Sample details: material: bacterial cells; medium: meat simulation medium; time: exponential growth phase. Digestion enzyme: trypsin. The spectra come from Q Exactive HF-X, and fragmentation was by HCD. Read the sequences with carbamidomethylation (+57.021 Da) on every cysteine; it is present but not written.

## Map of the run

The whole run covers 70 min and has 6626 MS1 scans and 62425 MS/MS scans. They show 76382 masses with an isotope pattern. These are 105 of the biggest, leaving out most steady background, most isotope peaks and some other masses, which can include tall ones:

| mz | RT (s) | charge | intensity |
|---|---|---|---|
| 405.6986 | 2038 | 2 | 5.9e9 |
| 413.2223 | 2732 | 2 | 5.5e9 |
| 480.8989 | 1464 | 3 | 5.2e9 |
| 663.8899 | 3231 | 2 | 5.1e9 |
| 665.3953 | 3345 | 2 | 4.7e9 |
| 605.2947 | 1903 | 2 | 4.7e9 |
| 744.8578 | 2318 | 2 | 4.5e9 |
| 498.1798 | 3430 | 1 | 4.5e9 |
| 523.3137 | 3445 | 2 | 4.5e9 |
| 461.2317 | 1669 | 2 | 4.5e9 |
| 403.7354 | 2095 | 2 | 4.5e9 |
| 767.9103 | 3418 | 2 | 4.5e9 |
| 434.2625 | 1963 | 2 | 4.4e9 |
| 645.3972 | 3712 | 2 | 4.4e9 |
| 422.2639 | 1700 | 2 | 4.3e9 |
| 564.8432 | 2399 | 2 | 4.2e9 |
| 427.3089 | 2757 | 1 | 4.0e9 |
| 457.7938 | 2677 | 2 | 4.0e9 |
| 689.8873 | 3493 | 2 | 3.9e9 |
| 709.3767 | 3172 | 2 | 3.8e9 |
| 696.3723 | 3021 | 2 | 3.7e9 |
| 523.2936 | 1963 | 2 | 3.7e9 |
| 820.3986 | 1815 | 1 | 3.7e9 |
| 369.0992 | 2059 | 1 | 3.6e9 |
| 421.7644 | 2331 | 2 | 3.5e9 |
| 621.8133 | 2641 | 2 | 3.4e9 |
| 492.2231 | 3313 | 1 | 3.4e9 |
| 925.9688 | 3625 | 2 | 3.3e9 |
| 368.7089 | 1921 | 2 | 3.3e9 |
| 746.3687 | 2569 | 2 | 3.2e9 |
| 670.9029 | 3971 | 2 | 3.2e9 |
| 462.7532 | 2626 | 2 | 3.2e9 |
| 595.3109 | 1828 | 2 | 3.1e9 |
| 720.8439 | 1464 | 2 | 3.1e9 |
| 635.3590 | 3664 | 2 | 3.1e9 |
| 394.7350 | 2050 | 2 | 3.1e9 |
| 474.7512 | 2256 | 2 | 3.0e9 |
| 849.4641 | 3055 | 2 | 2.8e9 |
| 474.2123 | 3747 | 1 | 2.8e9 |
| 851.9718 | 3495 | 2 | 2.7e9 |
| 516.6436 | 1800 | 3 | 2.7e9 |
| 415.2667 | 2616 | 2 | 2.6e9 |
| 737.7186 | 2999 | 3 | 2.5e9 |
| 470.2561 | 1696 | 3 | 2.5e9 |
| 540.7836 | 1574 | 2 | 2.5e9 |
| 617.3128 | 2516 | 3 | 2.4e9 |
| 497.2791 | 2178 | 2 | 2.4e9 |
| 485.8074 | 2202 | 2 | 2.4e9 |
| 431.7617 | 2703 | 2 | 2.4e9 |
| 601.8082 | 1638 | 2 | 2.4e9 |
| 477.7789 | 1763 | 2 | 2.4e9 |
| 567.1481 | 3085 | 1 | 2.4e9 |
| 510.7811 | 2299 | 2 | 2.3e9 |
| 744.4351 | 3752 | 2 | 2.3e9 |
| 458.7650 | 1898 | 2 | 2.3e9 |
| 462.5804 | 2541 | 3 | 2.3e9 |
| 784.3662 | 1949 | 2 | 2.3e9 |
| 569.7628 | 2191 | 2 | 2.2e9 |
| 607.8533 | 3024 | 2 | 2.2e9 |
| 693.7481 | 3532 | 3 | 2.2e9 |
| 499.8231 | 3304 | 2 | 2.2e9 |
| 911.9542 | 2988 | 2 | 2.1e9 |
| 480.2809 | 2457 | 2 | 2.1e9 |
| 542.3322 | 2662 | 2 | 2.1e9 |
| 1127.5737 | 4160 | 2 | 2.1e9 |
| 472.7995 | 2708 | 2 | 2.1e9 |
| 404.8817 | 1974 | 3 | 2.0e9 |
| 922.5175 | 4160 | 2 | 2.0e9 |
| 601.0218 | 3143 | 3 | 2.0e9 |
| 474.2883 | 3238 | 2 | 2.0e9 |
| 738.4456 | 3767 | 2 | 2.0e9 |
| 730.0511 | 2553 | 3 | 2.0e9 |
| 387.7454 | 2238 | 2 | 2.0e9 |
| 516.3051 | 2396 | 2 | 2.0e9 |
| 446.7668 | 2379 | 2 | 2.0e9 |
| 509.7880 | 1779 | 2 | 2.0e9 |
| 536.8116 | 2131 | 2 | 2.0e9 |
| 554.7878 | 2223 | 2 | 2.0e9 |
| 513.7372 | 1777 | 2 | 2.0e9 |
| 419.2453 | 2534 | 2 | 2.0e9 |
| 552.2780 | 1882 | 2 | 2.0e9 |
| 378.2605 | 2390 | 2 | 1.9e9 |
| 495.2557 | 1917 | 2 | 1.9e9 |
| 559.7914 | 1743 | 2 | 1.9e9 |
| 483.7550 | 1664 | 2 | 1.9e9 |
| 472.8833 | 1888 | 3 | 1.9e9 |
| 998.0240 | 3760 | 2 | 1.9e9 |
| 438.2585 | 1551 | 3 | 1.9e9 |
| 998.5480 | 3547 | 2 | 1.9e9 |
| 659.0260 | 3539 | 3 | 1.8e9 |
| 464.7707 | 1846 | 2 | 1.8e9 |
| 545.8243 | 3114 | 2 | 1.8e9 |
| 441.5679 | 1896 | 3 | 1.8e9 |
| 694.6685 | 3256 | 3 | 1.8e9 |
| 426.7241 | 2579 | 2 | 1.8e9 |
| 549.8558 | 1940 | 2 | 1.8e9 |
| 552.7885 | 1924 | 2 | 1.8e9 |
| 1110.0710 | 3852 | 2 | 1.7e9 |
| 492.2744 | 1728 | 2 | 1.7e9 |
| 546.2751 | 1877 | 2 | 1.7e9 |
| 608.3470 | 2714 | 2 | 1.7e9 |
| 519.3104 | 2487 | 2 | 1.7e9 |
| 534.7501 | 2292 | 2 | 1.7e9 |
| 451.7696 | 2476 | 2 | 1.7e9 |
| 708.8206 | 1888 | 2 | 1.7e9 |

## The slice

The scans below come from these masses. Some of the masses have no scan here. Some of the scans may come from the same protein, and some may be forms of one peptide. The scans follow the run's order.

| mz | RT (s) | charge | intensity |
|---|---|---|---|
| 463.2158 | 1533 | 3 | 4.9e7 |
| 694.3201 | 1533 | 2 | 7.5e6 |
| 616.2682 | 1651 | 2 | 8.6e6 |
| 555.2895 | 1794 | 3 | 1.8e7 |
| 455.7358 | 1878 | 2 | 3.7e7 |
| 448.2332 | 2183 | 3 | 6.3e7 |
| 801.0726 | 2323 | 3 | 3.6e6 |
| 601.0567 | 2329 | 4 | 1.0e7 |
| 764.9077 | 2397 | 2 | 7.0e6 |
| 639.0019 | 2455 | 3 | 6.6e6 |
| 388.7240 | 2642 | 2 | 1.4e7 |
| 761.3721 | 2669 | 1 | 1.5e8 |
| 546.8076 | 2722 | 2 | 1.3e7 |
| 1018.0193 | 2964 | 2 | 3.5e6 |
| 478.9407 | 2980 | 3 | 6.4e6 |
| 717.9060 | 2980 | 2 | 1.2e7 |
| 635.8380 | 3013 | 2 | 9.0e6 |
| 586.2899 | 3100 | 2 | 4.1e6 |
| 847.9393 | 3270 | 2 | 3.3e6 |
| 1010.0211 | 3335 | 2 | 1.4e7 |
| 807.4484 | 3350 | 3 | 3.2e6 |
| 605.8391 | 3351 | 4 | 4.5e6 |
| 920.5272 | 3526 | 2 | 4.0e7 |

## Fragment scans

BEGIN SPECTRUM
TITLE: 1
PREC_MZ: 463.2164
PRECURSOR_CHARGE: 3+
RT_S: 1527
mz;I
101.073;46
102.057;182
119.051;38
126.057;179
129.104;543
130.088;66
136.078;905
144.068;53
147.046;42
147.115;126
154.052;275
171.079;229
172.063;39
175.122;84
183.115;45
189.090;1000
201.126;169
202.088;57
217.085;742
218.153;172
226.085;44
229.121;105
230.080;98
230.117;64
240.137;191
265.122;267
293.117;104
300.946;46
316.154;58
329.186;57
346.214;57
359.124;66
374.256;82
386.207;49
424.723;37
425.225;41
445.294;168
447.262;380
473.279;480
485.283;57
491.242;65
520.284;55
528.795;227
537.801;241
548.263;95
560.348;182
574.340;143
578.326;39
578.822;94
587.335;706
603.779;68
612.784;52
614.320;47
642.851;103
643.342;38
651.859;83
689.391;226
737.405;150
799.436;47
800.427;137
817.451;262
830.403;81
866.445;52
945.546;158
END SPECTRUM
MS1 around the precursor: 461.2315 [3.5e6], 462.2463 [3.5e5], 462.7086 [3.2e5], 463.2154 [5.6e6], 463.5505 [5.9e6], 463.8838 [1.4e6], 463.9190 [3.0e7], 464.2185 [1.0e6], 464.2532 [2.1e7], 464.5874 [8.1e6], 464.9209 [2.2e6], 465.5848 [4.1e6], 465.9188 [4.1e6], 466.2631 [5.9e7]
Leading candidate: YENDEYEAAKR (0.99)
Peak assignments: 102.057 = imm E | 136.078 = imm Y | 175.122 = y1 | 265.122 = a2 | 293.117 = b2 | 359.124 = internal-END | 374.256 = y3 | 424.723 = y7-H2O 2+ | 445.294 = y4 | 491.242 = y8 2+ | 548.263 = y9 2+ | 574.340 = y5 | 603.779 = y10-H2O 2+ | 612.784 = y10 2+ | 737.405 = y6 | 866.445 = y7
Probable co-eluting peptide: SEVEKQEITQAK [z=3] - 147.115 = y1 | 217.085 = b2 | 218.153 = y2 | 316.154 = b3 | 346.214 = y3 | 447.262 = y4 | 560.348 = y5 | 689.391 = y6 | 817.451 = y7 | 830.403 = b7 | 945.546 = y8

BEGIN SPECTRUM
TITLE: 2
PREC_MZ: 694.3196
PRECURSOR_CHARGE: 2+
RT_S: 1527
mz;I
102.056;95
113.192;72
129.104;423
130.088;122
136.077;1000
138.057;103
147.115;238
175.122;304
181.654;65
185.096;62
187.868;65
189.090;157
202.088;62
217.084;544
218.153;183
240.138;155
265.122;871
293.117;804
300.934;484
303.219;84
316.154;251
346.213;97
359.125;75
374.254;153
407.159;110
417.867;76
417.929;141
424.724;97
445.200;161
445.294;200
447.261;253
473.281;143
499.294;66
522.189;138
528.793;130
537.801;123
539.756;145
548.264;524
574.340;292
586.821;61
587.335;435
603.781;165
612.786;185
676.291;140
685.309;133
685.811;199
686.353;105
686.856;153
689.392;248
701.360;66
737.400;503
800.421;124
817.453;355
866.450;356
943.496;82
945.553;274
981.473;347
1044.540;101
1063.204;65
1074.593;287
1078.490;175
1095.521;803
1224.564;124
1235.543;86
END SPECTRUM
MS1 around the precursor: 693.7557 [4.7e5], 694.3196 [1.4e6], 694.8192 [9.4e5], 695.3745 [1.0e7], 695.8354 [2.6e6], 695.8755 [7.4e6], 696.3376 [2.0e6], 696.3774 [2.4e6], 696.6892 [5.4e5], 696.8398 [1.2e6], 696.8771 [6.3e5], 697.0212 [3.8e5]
Same neutral mass as scan 1, in a different charge state and at about the same time. Shared peaks include scan 1's y1, y3, y4, y5, y6, y7, y9 2+ and y10 2+.
Leading candidate: YENDEYEAAKR (0.99)
Peak assignments: 102.056 = imm E | 136.077 = imm Y | 175.122 = y1 | 265.122 = a2 | 293.117 = b2 | 303.219 = y2 | 359.125 = internal-END | 374.254 = y3 | 407.159 = b3 | 424.724 = y7-H2O 2+ | 445.294 = y4 | 522.189 = b4 | 539.756 = y9-NH3 2+ | 548.264 = y9 2+ | 574.340 = y5 | 603.781 = y10-H2O 2+ | 612.786 = y10 2+ | 685.309 = precursor-H2O 2+ | 685.811 = precursor-NH3 2+ | 737.400 = y6 | 866.450 = y7 | 981.473 = y8 | 1078.490 = y9-NH3 | 1095.521 = y9 | 1224.564 = y10

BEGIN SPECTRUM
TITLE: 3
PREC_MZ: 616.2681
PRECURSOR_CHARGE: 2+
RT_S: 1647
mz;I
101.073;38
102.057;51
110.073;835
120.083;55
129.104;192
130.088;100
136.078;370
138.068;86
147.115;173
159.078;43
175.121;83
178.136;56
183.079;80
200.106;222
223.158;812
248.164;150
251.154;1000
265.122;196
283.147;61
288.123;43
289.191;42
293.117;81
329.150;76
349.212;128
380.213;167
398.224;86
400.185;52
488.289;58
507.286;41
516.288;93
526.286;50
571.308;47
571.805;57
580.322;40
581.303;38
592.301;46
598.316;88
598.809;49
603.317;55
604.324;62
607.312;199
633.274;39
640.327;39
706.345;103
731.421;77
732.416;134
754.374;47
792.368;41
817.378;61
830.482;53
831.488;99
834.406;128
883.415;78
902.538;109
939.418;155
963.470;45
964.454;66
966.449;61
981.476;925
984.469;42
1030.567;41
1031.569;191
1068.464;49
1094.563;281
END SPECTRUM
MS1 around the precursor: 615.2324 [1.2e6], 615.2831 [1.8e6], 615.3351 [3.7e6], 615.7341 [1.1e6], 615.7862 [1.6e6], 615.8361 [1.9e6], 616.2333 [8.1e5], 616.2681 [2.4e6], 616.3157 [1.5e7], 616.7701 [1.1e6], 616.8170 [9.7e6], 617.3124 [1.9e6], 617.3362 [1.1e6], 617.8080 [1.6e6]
Compared with scan 2, the neutral mass is about 156.10 Da lighter. The peaks in common include scan 2's b2. Shifted by that mass: that scan's y2 to 147.115 (y1 here), y4 to 289.191 (y3 here), y6 to 581.303 (y5 here), y9 to 939.418 (y8 here), y10 to 1068.464 (y9 here).
Leading candidate: YENDEYEAAK (0.90)
Peak assignments: 102.057 = imm E | 129.104 = y1-H2O | 130.088 = y1-NH3 | 136.078 = imm Y | 147.115 = y1 | 265.122 = a2 | 289.191 = y3 | 293.117 = b2 | 581.303 = y5 | 939.418 = y8 | 1068.464 = y9
Probable co-eluting peptide: HLFQNNETTK [z=2] - 248.164 = y2 | 251.154 = b2 | 349.212 = y3 | 398.224 = b3 | 526.286 = b4 | 592.301 = y5 | 640.327 = b5 | 706.345 = y6 | 754.374 = b6 | 834.406 = y7 | 883.415 = b7 | 981.476 = y8 | 984.469 = b8 | 1094.563 = y9

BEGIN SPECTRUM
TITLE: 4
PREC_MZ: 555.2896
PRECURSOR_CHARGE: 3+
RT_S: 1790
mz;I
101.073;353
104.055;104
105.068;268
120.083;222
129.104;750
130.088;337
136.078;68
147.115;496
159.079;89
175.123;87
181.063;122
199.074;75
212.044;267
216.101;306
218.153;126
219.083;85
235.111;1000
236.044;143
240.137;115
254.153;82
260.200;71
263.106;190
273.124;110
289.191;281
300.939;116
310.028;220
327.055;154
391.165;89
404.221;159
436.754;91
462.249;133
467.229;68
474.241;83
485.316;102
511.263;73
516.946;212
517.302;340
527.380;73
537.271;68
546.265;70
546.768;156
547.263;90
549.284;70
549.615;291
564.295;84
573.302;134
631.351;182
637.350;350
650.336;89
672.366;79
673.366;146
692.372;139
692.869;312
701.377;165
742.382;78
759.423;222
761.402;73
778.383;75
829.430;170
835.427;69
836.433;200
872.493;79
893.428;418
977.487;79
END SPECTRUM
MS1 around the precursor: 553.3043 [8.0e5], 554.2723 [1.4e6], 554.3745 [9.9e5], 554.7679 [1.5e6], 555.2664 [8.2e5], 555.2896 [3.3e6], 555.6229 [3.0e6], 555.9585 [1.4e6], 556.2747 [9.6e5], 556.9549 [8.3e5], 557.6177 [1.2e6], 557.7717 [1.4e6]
Leading candidate: DFQKEEQNKIDAAK (0.99)
Peak assignments: 101.073 = imm Q | 120.083 = imm F | 129.104 = y1-H2O | 130.088 = y1-NH3 | 147.115 = y1 | 218.153 = y2 | 235.111 = a2 | 263.106 = b2 | 289.191 = y3 | 391.165 = b3 | 404.221 = y4 | 516.946 = y13 3+ | 517.302 = y5 | 549.284 = precursor-H2O 3+ | 549.615 = precursor-NH3 3+ | 564.295 = y10-H2O 2+ | 573.302 = y10 2+ | 637.350 = y11 2+ | 692.372 = y12-H2O 2+ | 692.869 = y12-NH3 2+ | 701.377 = y12 2+

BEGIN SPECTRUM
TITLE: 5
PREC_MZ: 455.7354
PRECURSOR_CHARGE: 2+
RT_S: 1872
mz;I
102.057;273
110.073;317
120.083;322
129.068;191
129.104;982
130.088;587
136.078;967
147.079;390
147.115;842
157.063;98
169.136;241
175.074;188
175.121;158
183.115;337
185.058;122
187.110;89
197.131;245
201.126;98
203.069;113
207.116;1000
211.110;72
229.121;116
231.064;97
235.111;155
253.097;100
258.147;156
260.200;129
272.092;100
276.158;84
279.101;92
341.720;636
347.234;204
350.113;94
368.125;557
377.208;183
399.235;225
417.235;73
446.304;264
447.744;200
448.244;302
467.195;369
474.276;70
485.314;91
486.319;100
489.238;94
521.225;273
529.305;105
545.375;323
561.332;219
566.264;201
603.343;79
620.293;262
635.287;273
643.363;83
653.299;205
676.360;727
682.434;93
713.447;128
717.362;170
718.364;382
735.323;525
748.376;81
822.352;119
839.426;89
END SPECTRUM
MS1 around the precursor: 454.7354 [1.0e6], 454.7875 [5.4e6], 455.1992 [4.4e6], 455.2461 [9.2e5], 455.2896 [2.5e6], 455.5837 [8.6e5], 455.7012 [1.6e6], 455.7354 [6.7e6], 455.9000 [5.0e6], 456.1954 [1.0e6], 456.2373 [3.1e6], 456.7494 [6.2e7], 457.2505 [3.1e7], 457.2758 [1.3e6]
Leading candidate: AYDIATEK (0.99)
Peak assignments: 102.057 = imm E | 129.104 = y1-H2O | 130.088 = y1-NH3 | 136.078 = imm Y | 147.115 = y1 | 207.116 = a2 | 235.111 = b2 | 258.147 = y2-H2O | 276.158 = y2 | 377.208 = y3 | 448.244 = y4 | 561.332 = y5 | 676.360 = y6 | 839.426 = y7

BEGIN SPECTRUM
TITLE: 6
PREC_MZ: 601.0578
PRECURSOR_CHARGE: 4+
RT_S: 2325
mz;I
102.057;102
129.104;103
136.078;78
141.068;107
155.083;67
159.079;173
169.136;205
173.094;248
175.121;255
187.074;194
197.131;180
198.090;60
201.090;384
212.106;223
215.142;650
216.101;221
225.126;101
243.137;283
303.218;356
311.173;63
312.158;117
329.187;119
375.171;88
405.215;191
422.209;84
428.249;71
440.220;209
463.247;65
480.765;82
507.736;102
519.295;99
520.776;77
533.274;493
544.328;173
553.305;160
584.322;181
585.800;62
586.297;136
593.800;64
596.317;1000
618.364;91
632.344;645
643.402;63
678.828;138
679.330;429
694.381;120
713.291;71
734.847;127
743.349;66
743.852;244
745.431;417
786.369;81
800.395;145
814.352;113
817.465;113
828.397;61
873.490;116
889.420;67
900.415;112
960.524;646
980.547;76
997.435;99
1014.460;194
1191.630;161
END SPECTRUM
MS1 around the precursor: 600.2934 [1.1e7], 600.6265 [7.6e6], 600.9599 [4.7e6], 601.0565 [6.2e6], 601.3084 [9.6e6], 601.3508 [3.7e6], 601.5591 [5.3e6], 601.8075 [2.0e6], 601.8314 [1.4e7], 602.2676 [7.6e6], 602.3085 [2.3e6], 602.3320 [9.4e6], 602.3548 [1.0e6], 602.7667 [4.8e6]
Leading candidate: GEDGKADLNNPVPNYAQVTDKR (0.99)
Peak assignments: 102.057 = imm E | 136.078 = imm Y | 159.079 = a2 | 175.121 = y1 | 187.074 = b2 | 303.218 = y2 | 311.173 = internal-NPV | 329.187 = internal-QVT | 375.171 = internal-PNY | 507.736 = b10 2+ | 519.295 = y4 | 596.317 = y10 2+ | 618.364 = y5 | 694.381 = y12 2+ | 786.369 = b8 | 817.465 = y7 | 828.397 = b16 2+ | 900.415 = b9 | 997.435 = b10-NH3 | 1014.460 = b10 | 1191.630 = y10
Probable co-eluting peptide: EISQLVQTER [z=2] - 243.137 = b2 | 405.215 = y3 | 533.274 = y4 | 632.344 = y5 | 745.431 = y6 | 873.490 = y7 | 960.524 = y8

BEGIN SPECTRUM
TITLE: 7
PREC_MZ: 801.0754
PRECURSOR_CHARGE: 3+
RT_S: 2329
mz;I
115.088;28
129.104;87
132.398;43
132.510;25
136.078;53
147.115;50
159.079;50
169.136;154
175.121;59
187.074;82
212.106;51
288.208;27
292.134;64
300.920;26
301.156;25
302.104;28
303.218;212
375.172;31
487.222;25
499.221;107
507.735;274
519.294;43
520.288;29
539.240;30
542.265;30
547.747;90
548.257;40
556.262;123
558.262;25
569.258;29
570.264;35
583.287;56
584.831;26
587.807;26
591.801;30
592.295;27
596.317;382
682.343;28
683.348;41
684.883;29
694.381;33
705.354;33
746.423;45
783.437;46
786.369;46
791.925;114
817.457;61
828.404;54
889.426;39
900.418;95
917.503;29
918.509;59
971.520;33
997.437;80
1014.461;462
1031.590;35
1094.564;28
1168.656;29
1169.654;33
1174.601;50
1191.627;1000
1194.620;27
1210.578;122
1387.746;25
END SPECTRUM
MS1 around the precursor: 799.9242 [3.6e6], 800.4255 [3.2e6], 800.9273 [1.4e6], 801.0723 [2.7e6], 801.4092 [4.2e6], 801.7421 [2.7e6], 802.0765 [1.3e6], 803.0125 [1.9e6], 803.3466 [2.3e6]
Same neutral mass as scan 6, in a different charge state and at about the same time. Recurring here: that scan's b16 2+, y1, y2, y4, y7, y10, y10 2+ and y12 2+.
Leading candidate: GEDGKADLNNPVPNYAQVTDKR (0.99)
Peak assignments: 136.078 = imm Y | 159.079 = a2 | 175.121 = y1 | 187.074 = b2 | 212.106 = internal-NP | 301.156 = internal-DGK | 302.104 = b3 | 303.218 = y2 | 375.172 = internal-PNY | 487.222 = b5 | 499.221 = b10-NH3 2+ | 507.735 = b10 2+ | 519.294 = y4 | 547.747 = b11-NH3 2+ | 556.262 = b11 2+ | 558.262 = b6 | 587.807 = y10-NH3 2+ | 596.317 = y10 2+ | 694.381 = y12 2+ | 746.423 = y6 | 786.369 = b8 | 817.457 = y7 | 828.404 = b16 2+ | 900.418 = b9 | 997.437 = b10-NH3 | 1014.461 = b10 | 1094.564 = y9 | 1174.601 = y10-NH3 | 1191.627 = y10 | 1210.578 = b12 | 1387.746 = y12
Probable co-eluting peptide: MTAQHILVADEATAK [z=2] - 147.115 = y1 | 569.258 = b5 | 682.343 = b6 | 705.354 = y7 | 917.503 = y9

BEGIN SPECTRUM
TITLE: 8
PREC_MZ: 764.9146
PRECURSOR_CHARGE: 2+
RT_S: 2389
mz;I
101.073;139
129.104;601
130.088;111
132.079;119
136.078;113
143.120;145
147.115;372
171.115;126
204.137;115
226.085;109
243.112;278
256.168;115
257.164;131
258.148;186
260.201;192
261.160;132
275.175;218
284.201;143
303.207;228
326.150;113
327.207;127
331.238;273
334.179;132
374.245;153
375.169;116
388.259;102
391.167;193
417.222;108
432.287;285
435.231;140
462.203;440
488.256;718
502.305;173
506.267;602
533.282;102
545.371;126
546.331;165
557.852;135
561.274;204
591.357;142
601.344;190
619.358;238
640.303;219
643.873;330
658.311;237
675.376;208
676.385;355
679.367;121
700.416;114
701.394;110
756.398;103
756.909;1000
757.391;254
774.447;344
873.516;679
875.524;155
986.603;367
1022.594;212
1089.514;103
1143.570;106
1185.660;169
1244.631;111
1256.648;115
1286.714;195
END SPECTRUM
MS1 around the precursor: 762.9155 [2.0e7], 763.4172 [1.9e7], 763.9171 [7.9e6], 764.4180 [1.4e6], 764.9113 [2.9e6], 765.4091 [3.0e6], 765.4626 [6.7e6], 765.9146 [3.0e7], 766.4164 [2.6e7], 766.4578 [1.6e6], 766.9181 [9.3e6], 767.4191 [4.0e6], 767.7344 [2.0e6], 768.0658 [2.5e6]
Leading candidate: NQTYFAKPQYLR (0.90)
Peak assignments: 101.073 = imm Q | 136.078 = imm Y | 226.085 = b2-NH3 | 243.112 = b2 | 326.150 = b3-H2O | 676.385 = y5 | 756.398 = precursor-NH3 2+ | 875.524 = y7 | 1022.594 = y8 | 1185.660 = y9 | 1286.714 = y10
Probable co-eluting peptide: EDGDKIVVESALQK [z=2] - 147.115 = y1 | 275.175 = y2 | 388.259 = y3 | 546.331 = y5 | 658.311 = b6 | 675.376 = y6 | 774.447 = y7 | 873.516 = y8 | 986.603 = y9 | 1143.570 = b11 | 1256.648 = b12

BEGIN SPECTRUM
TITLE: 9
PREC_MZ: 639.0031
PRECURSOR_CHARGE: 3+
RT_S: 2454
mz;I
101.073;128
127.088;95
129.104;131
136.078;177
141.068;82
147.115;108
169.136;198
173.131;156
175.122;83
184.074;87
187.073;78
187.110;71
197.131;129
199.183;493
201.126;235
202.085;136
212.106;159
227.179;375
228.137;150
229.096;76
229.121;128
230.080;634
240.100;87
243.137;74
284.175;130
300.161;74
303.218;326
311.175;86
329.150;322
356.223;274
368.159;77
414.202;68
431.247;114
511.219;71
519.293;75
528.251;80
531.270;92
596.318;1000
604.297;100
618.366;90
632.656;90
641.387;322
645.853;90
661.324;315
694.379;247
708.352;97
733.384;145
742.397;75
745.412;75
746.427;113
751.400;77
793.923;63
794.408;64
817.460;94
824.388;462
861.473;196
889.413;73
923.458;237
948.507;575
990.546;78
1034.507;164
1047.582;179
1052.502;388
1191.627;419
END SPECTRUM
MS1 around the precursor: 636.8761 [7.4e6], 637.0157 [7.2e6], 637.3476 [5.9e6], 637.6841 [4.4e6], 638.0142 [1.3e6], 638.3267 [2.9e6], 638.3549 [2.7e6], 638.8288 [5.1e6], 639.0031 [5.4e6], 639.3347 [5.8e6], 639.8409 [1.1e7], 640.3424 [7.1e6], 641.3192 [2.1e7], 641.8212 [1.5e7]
Against scan 6, this peptide measures about 486.21 Da lighter. Recurring here: scan 6's y1, y2, y4, y5, y7, y10, y10 2+ and y12 2+. Shifted by that mass: scan 6's b8 to 300.161 (b3 here), b9 to 414.202 (b4 here), b10 to 528.251 (b5 here).
Leading candidate: ADLNNPVPNYAQVTDKR (0.99)
Peak assignments: 101.073 = imm Q | 136.078 = imm Y | 175.122 = y1 | 187.073 = b2 | 300.161 = b3 | 303.218 = y2 | 311.175 = internal-NPV | 414.202 = b4 | 511.219 = b5-NH3 | 519.293 = y4 | 528.251 = b5 | 596.318 = y10 2+ | 618.366 = y5 | 645.853 = y11 2+ | 694.379 = y12 2+ | 742.397 = y13-H2O 2+ | 746.427 = y6 | 751.400 = y13 2+ | 817.460 = y7 | 1191.627 = y10
Probable co-eluting peptide: NDVSGYPIFHK [z=2] - 147.115 = y1 | 230.080 = b2 | 284.175 = y2 | 329.150 = b3 | 431.247 = y3 | 641.387 = y5 | 861.473 = y7 | 948.507 = y8 | 1047.582 = y9

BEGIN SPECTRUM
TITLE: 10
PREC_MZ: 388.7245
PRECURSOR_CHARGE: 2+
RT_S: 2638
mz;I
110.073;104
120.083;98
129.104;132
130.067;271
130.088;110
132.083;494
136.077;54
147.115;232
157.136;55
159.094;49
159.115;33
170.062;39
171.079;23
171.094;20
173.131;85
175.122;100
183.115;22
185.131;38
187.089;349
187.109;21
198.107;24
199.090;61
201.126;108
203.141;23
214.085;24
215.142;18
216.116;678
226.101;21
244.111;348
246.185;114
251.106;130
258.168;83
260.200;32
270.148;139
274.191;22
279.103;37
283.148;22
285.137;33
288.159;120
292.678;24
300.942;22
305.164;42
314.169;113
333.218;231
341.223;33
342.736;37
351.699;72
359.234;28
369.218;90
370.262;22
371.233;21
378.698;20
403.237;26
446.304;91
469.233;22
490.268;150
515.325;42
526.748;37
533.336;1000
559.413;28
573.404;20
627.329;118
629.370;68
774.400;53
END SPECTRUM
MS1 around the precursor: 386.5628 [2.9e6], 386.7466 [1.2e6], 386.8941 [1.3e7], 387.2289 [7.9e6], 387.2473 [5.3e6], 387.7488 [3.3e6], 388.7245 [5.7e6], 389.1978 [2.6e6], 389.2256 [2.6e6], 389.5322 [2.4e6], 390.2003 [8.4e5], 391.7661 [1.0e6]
Leading candidate: GWSLSVK (0.99)
Peak assignments: 129.104 = y1-H2O | 130.088 = y1-NH3 | 147.115 = y1 | 159.094 = imm W | 159.115 = internal-SV-CO | 173.131 = internal-SL-CO | 183.115 = internal-SL-H2O | 187.109 = internal-SV | 201.126 = internal-SL | 215.142 = y4-NH3 2+ | 216.116 = a2 | 226.101 = b2-H2O | 244.111 = b2 | 246.185 = y2 | 258.168 = y5-H2O 2+ | 270.148 = internal-SLS-H2O | 288.159 = internal-SLS | 333.218 = y3 | 351.699 = y6-NH3 2+ | 446.304 = y4 | 515.325 = y5-H2O | 533.336 = y5
Probable co-eluting peptide: IDYFHSLDR [z=3] - 175.122 = y1 | 403.237 = y3 | 490.268 = y4 | 627.329 = y5 | 774.400 = y6

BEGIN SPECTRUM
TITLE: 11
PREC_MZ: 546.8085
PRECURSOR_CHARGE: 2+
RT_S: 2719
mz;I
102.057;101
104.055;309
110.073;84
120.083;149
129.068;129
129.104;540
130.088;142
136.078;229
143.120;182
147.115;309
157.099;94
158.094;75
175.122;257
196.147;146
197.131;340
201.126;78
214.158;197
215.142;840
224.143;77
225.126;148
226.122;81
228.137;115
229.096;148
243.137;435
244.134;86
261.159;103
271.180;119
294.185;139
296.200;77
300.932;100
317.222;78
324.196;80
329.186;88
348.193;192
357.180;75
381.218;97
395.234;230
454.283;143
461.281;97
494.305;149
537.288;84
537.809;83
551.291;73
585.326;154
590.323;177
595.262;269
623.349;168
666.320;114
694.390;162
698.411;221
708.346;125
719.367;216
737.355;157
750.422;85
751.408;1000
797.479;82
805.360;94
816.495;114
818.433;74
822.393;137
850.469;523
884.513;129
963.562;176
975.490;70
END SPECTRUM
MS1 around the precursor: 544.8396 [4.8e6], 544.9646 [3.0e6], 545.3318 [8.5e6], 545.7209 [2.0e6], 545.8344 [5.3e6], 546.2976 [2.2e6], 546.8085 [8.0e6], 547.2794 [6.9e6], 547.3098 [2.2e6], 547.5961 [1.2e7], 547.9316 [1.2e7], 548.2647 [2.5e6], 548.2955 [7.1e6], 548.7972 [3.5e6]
Leading candidate: ELVGAEVTFK (0.99)
Peak assignments: 102.057 = a1 | 120.083 = imm F | 129.068 = internal-GA | 129.104 = y1-H2O | 130.088 = y1-NH3 | 147.115 = y1 | 157.099 = internal-VG | 201.126 = internal-VT | 215.142 = a2 | 225.126 = b2-H2O | 228.137 = internal-VGA | 243.137 = b2 | 294.185 = y2 | 324.196 = b3-H2O | 357.180 = internal-VGAE | 381.218 = b4-H2O | 395.234 = y3 | 494.305 = y4 | 623.349 = y5 | 694.390 = y6 | 751.408 = y7 | 963.562 = y9

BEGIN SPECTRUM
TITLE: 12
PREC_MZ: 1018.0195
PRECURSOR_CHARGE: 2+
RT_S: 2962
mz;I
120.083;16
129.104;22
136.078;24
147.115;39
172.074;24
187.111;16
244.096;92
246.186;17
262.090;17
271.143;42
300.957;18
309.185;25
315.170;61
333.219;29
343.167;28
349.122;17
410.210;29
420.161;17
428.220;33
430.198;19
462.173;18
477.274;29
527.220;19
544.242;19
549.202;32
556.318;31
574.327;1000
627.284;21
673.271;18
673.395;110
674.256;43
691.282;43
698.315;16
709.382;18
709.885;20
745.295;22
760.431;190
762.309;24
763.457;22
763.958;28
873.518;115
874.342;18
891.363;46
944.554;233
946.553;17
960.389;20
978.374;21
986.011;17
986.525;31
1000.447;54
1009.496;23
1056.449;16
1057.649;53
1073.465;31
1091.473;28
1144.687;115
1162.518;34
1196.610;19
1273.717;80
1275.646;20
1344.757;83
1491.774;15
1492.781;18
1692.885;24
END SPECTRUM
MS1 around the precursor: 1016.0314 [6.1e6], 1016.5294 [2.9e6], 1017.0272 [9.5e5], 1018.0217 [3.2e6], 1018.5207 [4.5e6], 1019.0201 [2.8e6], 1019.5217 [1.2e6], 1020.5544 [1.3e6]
Leading candidate: AGDVSNM(ox)AESIALSVPGSSVK (0.99)
Peak assignments: 129.104 = y1-H2O | 147.115 = y1 | 187.111 = internal-VS | 244.096 = b3 | 246.186 = y2 | 262.090 = internal-NM(ox) | 315.170 = a4 | 333.219 = y3 | 343.167 = b4 | 349.122 = internal-SNM(ox) | 420.161 = internal-SNM(ox)A | 428.220 = internal-PGSSV | 430.198 = b5 | 462.173 = internal-NM(ox)AE | 477.274 = y5 | 527.220 = b6-NH3 | 544.242 = b6 | 556.318 = y6-H2O | 574.327 = y6 | 627.284 = b7-CH4SO | 673.271 = b7-H2O | 673.395 = y7 | 674.256 = b7-NH3 | 691.282 = b7 | 698.315 = b8-CH4SO | 745.295 = b8-NH3 | 760.431 = y8 | 762.309 = b8 | 873.518 = y9 | 874.342 = b9-NH3 | 891.363 = b9 | 944.554 = y10 | 960.389 = b10-H2O | 1009.496 = precursor-NH3 2+ | 1057.649 = y11 | 1073.465 = b11-H2O | 1091.473 = b11 | 1144.687 = y12 | 1162.518 = b12 | 1273.717 = y13 | 1344.757 = y14 | 1491.774 = y15 | 1492.781 = y15 isotope | 1692.885 = y17

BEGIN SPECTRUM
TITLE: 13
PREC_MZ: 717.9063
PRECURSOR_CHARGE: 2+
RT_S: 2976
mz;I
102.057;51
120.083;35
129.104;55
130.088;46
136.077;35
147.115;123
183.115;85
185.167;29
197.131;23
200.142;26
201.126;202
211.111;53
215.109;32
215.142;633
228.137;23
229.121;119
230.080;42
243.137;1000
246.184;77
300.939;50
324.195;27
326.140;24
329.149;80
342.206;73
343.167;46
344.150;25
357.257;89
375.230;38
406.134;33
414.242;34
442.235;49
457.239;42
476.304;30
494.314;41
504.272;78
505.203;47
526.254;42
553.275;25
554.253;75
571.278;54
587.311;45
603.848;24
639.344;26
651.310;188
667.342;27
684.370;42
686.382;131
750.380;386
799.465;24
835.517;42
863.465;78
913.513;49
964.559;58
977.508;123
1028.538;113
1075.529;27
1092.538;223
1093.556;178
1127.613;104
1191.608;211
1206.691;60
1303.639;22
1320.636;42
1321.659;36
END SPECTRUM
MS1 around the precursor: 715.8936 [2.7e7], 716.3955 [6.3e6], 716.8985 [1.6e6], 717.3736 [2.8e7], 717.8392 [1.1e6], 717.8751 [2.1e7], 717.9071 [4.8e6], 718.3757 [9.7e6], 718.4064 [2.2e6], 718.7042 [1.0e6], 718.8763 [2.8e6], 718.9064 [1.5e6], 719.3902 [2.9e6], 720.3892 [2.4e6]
Leading candidate: EVLEEDLIHPLK (0.99)
Peak assignments: 102.057 = a1 | 129.104 = y1-H2O | 130.088 = y1-NH3 | 147.115 = y1 | 201.126 = a2 | 211.111 = b2-H2O | 229.121 = b2 | 324.195 = b3-H2O | 342.206 = b3 | 357.257 = y3 | 476.304 = y4-H2O | 494.314 = y4 | 603.848 = y10 2+ | 835.517 = y7 | 964.559 = y8 | 1206.691 = y10
Probable co-eluting peptide: IEVDNIVM(ox)EEVK [z=2] - 243.137 = b2 | 246.184 = y2 | 375.230 = y3 | 457.239 = b4 | 504.272 = y4 | 571.278 = b5 | 651.310 = y5 | 684.370 = b6 | 750.380 = y6 | 863.465 = y7 | 977.508 = y8 | 1092.538 = y9 | 1191.608 = y10

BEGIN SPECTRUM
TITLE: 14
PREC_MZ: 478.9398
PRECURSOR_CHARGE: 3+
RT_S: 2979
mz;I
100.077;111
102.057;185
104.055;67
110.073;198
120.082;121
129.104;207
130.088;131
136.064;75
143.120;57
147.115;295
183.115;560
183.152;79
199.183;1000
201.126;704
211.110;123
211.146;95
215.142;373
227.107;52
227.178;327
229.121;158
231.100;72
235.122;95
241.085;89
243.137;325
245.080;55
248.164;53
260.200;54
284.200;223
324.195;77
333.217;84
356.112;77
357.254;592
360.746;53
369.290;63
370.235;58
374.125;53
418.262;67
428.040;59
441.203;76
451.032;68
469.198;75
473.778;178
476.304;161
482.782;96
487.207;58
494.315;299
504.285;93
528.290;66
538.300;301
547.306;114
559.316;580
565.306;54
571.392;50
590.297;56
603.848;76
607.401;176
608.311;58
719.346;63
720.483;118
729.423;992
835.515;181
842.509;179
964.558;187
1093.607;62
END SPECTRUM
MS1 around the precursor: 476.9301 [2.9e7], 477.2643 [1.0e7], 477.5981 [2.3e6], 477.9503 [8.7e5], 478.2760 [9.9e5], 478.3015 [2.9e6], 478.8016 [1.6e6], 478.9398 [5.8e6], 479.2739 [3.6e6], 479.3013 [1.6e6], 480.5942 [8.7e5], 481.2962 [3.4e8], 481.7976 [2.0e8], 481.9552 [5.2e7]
The same neutral mass as scan 13, at another charge and at about the same time. Recurring here: scan 13's b2, y1, y3, y4, y7, y8 and y10 2+.
Leading candidate: EVLEEDLIHPLK (0.99)
Peak assignments: 102.057 = a1 | 110.073 = imm H | 129.104 = y1-H2O | 130.088 = y1-NH3 | 147.115 = y1 | 201.126 = a2 | 211.110 = b2-H2O | 229.121 = b2 | 260.200 = y2 | 324.195 = b3-H2O | 356.112 = internal-EED-H2O | 357.254 = y3 | 360.746 = y6 2+ | 374.125 = internal-EED | 418.262 = y7 2+ | 473.778 = y8-H2O 2+ | 476.304 = y4-H2O | 482.782 = y8 2+ | 487.207 = internal-LEED | 494.315 = y4 | 538.300 = y9-H2O 2+ | 547.306 = y9 2+ | 603.848 = y10 2+ | 607.401 = y5 | 720.483 = y6 | 835.515 = y7 | 964.558 = y8 | 1093.607 = y9
Probable co-eluting peptide: LLGLPESVK [z=2] - 227.178 = b2 | 284.200 = b3 | 333.217 = y3 | 559.316 = y5 | 729.423 = y7 | 842.509 = y8

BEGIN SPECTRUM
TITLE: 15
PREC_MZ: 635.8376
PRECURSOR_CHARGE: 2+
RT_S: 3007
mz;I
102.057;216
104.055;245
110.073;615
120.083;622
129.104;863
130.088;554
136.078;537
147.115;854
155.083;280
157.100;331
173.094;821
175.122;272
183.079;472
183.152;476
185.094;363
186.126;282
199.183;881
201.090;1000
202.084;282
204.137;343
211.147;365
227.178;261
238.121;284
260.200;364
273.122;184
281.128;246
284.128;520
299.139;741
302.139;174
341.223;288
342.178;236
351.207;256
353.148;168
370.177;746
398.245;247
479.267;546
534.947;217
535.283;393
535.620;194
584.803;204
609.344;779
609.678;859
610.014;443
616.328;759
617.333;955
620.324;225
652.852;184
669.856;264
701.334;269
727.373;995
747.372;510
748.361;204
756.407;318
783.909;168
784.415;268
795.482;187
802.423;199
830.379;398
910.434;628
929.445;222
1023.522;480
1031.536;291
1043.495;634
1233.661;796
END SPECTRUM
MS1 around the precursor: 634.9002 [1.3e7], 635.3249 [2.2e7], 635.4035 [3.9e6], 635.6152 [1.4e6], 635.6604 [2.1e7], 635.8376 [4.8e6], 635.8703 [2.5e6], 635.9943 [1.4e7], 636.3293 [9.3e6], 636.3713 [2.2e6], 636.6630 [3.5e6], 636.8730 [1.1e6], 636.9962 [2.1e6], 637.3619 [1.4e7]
Leading candidate: LINVEYTFDR selected as M+1 (0.85)
Peak assignments: 102.057 = imm E | 120.083 = imm F | 136.078 = imm Y | 175.122 = y1 | 199.183 = a2 | 227.178 = b2 | 273.122 = y2-NH3 | 341.223 = b3 | 701.334 = y5 | 830.379 = y6 | 929.445 = y7 | 1043.495 = y8

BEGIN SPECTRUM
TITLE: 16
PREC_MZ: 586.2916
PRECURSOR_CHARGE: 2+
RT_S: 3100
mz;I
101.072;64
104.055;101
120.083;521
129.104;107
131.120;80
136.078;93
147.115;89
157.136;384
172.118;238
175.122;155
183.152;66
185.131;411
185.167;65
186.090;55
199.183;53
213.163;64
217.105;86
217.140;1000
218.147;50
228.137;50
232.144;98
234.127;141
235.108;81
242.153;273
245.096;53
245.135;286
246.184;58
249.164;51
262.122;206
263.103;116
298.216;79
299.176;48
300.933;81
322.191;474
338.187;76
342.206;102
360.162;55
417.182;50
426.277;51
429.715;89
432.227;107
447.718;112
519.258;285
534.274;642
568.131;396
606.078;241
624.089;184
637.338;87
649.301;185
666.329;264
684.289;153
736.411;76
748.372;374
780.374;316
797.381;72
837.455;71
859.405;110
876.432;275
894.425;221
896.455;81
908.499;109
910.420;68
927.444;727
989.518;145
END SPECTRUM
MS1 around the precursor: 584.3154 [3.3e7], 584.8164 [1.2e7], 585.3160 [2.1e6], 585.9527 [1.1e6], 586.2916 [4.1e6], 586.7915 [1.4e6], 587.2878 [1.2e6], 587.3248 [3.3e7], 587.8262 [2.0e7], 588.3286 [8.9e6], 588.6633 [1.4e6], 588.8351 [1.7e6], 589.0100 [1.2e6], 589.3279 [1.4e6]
Leading candidate: MIFNFSAEGR (0.99)
Peak assignments: 104.055 = imm M | 120.083 = imm F | 175.122 = y1 | 217.140 = a2 | 232.144 = y2 | 245.135 = b2 | 432.227 = y4 | 519.258 = y5 | 649.301 = y6-NH3 | 666.329 = y6 | 780.374 = y7 | 910.420 = y8-NH3 | 927.444 = y8

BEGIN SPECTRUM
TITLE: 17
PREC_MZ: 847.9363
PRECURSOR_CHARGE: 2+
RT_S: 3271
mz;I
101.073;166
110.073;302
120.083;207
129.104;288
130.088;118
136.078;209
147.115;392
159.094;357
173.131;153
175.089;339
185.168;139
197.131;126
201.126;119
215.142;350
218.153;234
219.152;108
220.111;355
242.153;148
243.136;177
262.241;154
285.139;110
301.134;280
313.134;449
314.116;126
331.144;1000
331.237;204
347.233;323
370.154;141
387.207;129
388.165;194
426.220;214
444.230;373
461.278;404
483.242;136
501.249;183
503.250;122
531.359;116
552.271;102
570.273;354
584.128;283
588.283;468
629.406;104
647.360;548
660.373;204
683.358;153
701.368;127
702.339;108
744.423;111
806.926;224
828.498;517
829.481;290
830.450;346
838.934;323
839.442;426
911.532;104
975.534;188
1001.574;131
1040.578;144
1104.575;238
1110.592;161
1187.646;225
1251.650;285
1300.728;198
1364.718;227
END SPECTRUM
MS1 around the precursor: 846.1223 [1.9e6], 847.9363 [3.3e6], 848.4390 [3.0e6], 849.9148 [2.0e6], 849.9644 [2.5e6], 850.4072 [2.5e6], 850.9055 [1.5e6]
Leading candidate: no peptide assigned

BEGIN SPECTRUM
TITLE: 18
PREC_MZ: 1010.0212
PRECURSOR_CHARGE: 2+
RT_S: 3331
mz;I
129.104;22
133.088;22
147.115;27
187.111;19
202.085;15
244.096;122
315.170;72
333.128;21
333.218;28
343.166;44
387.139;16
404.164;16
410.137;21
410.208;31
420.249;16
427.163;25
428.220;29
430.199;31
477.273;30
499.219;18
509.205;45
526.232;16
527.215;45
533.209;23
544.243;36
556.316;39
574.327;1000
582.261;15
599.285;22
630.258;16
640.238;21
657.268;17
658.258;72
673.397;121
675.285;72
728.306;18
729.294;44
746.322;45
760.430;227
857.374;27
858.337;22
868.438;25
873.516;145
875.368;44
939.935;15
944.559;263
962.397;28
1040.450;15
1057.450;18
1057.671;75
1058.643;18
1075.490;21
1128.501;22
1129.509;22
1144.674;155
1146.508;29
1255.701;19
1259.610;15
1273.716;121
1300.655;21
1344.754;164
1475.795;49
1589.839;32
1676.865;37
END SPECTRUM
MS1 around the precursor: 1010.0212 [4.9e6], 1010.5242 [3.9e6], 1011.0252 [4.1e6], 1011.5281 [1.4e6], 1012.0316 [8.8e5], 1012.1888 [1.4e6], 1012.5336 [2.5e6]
Against scan 12, this peptide measures about 16.00 Da lighter. Shared peaks include that scan's y6, y7, y8, y9, y10, y12, y13 and y14. Shifted by that mass: that scan's b7 to 675.285, b8 to 746.322, b9 to 875.368, b11 to 1075.490, y15 to 1475.795.
Leading candidate: AGDVSNMAESIALSVPGSSVK (0.99)
Peak assignments: 129.104 = y1-H2O | 147.115 = y1 | 187.111 = internal-VS | 202.085 = internal-SN | 244.096 = b3 | 315.170 = a4 | 333.128 = internal-SNM | 333.218 = y3 | 343.166 = b4 | 404.164 = internal-SNMA | 420.249 = y4 | 428.220 = internal-PGSSV | 430.199 = b5 | 477.273 = y5 | 526.232 = b6-H2O | 527.215 = b6-NH3 | 544.243 = b6 | 556.316 = y6-H2O | 574.327 = y6 | 658.258 = b7-NH3 | 673.397 = y7 | 675.285 = b7 | 728.306 = b8-H2O | 729.294 = b8-NH3 | 746.322 = b8 | 760.430 = y8 | 858.337 = b9-NH3 | 873.516 = y9 | 875.368 = b9 | 944.559 = y10 | 962.397 = b10 | 1075.490 = b11 | 1144.674 = y12 | 1255.701 = y13-H2O | 1259.610 = b13 | 1273.716 = y13 | 1344.754 = y14 | 1475.795 = y15 | 1589.839 = y16 | 1676.865 = y17

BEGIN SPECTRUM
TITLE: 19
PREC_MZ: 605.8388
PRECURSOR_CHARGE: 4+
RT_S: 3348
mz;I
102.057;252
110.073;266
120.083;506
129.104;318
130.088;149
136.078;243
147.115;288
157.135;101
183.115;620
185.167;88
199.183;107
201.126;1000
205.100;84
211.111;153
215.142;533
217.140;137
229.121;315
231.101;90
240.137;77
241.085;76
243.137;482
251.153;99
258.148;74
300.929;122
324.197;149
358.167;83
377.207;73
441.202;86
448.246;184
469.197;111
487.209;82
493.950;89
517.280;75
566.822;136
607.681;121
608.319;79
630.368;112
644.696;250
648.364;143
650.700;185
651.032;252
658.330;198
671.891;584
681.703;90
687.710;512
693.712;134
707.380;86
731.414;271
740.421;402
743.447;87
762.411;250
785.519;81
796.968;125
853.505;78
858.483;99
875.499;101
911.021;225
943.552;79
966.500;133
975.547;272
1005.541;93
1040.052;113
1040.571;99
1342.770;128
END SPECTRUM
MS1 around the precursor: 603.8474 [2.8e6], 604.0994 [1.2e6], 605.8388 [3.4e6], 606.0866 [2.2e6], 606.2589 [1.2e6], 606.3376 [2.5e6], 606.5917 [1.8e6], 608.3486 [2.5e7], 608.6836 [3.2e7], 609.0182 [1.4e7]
Compared with scan 13, this peptide measures about 985.53 Da heavier. Recurring here: that scan's b2 and y1. Moved by the same mass: scan 13's y3 to 1342.770 (y12 here).
Leading candidate: EVLEEDLIHPLKEINSIATEK (0.99)
Peak assignments: 102.057 = a1 | 110.073 = imm H | 129.104 = y1-H2O | 130.088 = y1-NH3 | 147.115 = y1 | 201.126 = a2 | 211.111 = b2-H2O | 215.142 = internal-LE-CO | 229.121 = b2 | 231.101 = internal-TE | 243.137 = internal-LE | 251.153 = internal-IH | 258.148 = y2-H2O | 324.197 = b3-H2O | 358.167 = internal-EDL | 377.207 = y3 | 448.246 = y4 | 487.209 = internal-LEED | 493.950 = y13 3+ | 566.822 = y10 2+ | 607.681 = y16 3+ | 648.364 = y6 | 650.700 = y17 3+ | 651.032 = y17 3+ isotope | 671.891 = y12 2+ | 693.712 = y18 3+ | 731.414 = y13-H2O 2+ | 740.421 = y13 2+ | 762.411 = y7 | 796.968 = y14 2+ | 853.505 = y15 2+ | 875.499 = y8 | 911.021 = y16 2+ | 975.547 = y17 2+ | 1342.770 = y12
Probable co-eluting peptide: FGFDLLNGQAK [z=2] - 205.100 = b2 | 517.280 = y5 | 630.368 = y6 | 743.447 = y7 | 858.483 = y8

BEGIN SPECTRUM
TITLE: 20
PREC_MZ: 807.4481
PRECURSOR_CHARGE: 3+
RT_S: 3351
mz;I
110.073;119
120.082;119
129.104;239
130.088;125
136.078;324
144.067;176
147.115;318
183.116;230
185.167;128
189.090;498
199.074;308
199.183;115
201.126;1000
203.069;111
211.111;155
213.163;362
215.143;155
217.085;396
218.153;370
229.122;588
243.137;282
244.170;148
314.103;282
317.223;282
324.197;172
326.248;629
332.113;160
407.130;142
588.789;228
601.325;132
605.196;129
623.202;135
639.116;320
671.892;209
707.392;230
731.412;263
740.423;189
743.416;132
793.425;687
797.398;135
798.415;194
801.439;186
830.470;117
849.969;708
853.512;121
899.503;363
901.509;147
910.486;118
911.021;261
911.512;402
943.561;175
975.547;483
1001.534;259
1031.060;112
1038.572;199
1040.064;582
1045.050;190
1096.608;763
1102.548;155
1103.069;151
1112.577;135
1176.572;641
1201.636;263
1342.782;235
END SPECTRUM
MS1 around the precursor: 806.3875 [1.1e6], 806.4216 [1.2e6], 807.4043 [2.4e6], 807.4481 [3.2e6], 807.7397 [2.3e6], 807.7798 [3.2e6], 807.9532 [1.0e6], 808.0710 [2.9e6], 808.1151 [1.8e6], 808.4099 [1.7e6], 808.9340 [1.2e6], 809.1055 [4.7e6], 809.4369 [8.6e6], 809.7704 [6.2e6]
The same neutral mass as scan 19, in a different charge state and at about the same time. The peaks in common include scan 19's b2, y1, y12, y12 2+, y13 2+, y15 2+, y16 2+ and y17 2+.
Leading candidate: EVLEEDLIHPLKEINSIATEK (0.90)
Peak assignments: 110.073 = imm H | 129.104 = y1-H2O | 130.088 = y1-NH3 | 147.115 = y1 | 201.126 = a2 | 211.111 = b2-H2O | 229.122 = b2 | 324.197 = b3-H2O | 671.892 = y12 2+ | 731.412 = y13-H2O 2+ | 740.423 = y13 2+ | 801.439 = precursor-H2O 3+ | 853.512 = y15 2+ | 911.021 = y16 2+ | 975.547 = y17 2+ | 1031.060 = y18-H2O 2+ | 1040.064 = y18 2+ | 1096.608 = y19 2+ | 1342.782 = y12

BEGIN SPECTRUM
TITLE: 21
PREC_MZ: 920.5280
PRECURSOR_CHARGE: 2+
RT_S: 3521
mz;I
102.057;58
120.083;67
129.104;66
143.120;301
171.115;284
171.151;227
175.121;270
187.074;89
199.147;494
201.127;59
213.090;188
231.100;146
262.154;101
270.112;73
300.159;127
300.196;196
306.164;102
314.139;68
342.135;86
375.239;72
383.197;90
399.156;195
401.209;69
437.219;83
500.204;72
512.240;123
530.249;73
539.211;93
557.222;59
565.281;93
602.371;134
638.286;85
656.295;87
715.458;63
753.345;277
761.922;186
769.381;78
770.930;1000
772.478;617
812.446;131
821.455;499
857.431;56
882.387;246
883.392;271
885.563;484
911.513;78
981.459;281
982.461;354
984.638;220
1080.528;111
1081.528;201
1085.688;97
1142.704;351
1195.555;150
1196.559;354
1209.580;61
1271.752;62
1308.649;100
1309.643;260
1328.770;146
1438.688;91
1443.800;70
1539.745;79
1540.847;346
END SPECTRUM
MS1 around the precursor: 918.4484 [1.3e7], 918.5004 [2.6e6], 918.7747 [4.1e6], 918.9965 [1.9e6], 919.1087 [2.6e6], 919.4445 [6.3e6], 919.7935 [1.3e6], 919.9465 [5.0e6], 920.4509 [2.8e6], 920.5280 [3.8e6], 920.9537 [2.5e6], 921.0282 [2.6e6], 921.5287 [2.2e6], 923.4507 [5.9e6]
Leading candidate: VVTPDGEGTVIGLNLLSR (0.99)
Peak assignments: 102.057 = imm E | 171.151 = a2 | 175.121 = y1 | 187.074 = internal-GE | 199.147 = b2 | 201.127 = internal-VT | 213.090 = internal-PD | 262.154 = y2 | 270.112 = internal-PDG | 300.196 = b3 | 314.139 = internal-TPD | 375.239 = y3 | 399.156 = internal-PDGE | 602.371 = y5 | 715.458 = y6 | 761.922 = y15-H2O 2+ | 770.930 = y15 2+ | 772.478 = y7 | 812.446 = y16-H2O 2+ | 821.455 = y16 2+ | 885.563 = y8 | 911.513 = precursor-H2O 2+ | 984.638 = y9 | 1085.688 = y10 | 1142.704 = y11 | 1271.752 = y12 | 1328.770 = y13 | 1443.800 = y14 | 1540.847 = y15
Probable co-eluting peptide: GIETELDVVEGMQFDR [z=2] - 171.115 = b2 | 300.159 = b3 | 401.209 = b4 | 437.219 = y3 | 530.249 = b5 | 565.281 = y4 | 753.345 = y6 | 857.431 = b8 | 882.387 = y7 | 981.459 = y8 | 1080.528 = y9 | 1195.555 = y10 | 1308.649 = y11

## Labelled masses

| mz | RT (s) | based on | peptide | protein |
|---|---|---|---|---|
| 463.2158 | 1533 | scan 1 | YENDEYEAAKR | Stage 0 sporulation family protein (A0AAW9K0I5) |
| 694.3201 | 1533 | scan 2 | YENDEYEAAKR | Stage 0 sporulation family protein (A0AAW9K0I5) |
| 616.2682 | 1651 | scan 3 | YENDEYEAAK | Stage 0 sporulation family protein (A0AAW9K0I5) |
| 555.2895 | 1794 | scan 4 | DFQKEEQNKIDAAK | Stage 0 sporulation family protein (A0AAW9K0I5) |
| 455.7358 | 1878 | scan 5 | AYDIATEK | Stage 0 sporulation family protein (A0AAW9K0I5) |
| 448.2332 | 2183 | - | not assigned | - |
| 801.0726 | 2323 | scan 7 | GEDGKADLNNPVPNYAQVTDKR | WxL domain-containing protein (A0AAW9K848) |
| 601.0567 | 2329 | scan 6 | GEDGKADLNNPVPNYAQVTDKR | WxL domain-containing protein (A0AAW9K848) |
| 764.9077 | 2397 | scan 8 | NQTYFAKPQYLR | WxL domain-containing protein (A0AAW9K848) |
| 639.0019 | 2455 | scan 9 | ADLNNPVPNYAQVTDKR | WxL domain-containing protein (A0AAW9K848) |
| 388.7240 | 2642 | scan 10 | GWSLSVK | WxL domain-containing protein (A0AAW9K848) |
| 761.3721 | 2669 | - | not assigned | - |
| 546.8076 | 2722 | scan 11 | ELVGAEVTFK | WxL domain-containing protein (A0AAW9K848) |
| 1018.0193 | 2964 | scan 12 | AGDVSNM(ox)AESIALSVPGSSVK | WxL domain-containing protein (A0AAW9K848) |
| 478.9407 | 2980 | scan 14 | EVLEEDLIHPLK | Stage 0 sporulation family protein (A0AAW9K0I5) |
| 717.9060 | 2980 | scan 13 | EVLEEDLIHPLK | Stage 0 sporulation family protein (A0AAW9K0I5) |
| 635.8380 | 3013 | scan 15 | LINVEYTFDR selected as M+1 | Stage 0 sporulation family protein (A0AAW9K0I5) |
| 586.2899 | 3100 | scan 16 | MIFNFSAEGR | Stage 0 sporulation family protein (A0AAW9K0I5) |
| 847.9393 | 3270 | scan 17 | not assigned | - |
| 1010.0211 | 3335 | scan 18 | AGDVSNMAESIALSVPGSSVK | WxL domain-containing protein (A0AAW9K848) |
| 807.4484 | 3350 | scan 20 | EVLEEDLIHPLKEINSIATEK | Stage 0 sporulation family protein (A0AAW9K0I5) |
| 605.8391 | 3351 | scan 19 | EVLEEDLIHPLKEINSIATEK | Stage 0 sporulation family protein (A0AAW9K0I5) |
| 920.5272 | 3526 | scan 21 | VVTPDGEGTVIGLNLLSR | Stage 0 sporulation family protein (A0AAW9K0I5) |

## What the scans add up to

- Scans 1, 2, 3, 4, 5, 13, 14, 15, 16, 19, 20 and 21: 9 peptides of Stage 0 sporulation family protein (RAK27_12015, A0AAW9K0I5). These scans cover residues 50-92, 102-111, 114-123, 207-217 and 226-243 of its 270 residues.
- Scans 6, 7, 8, 9, 10, 11, 12 and 18: 6 peptides of WxL domain-containing protein (RAK27_13215, A0AAW9K848). These scans cover residues 104-137, 142-148, 161-170 and 219-239 of its 261 residues.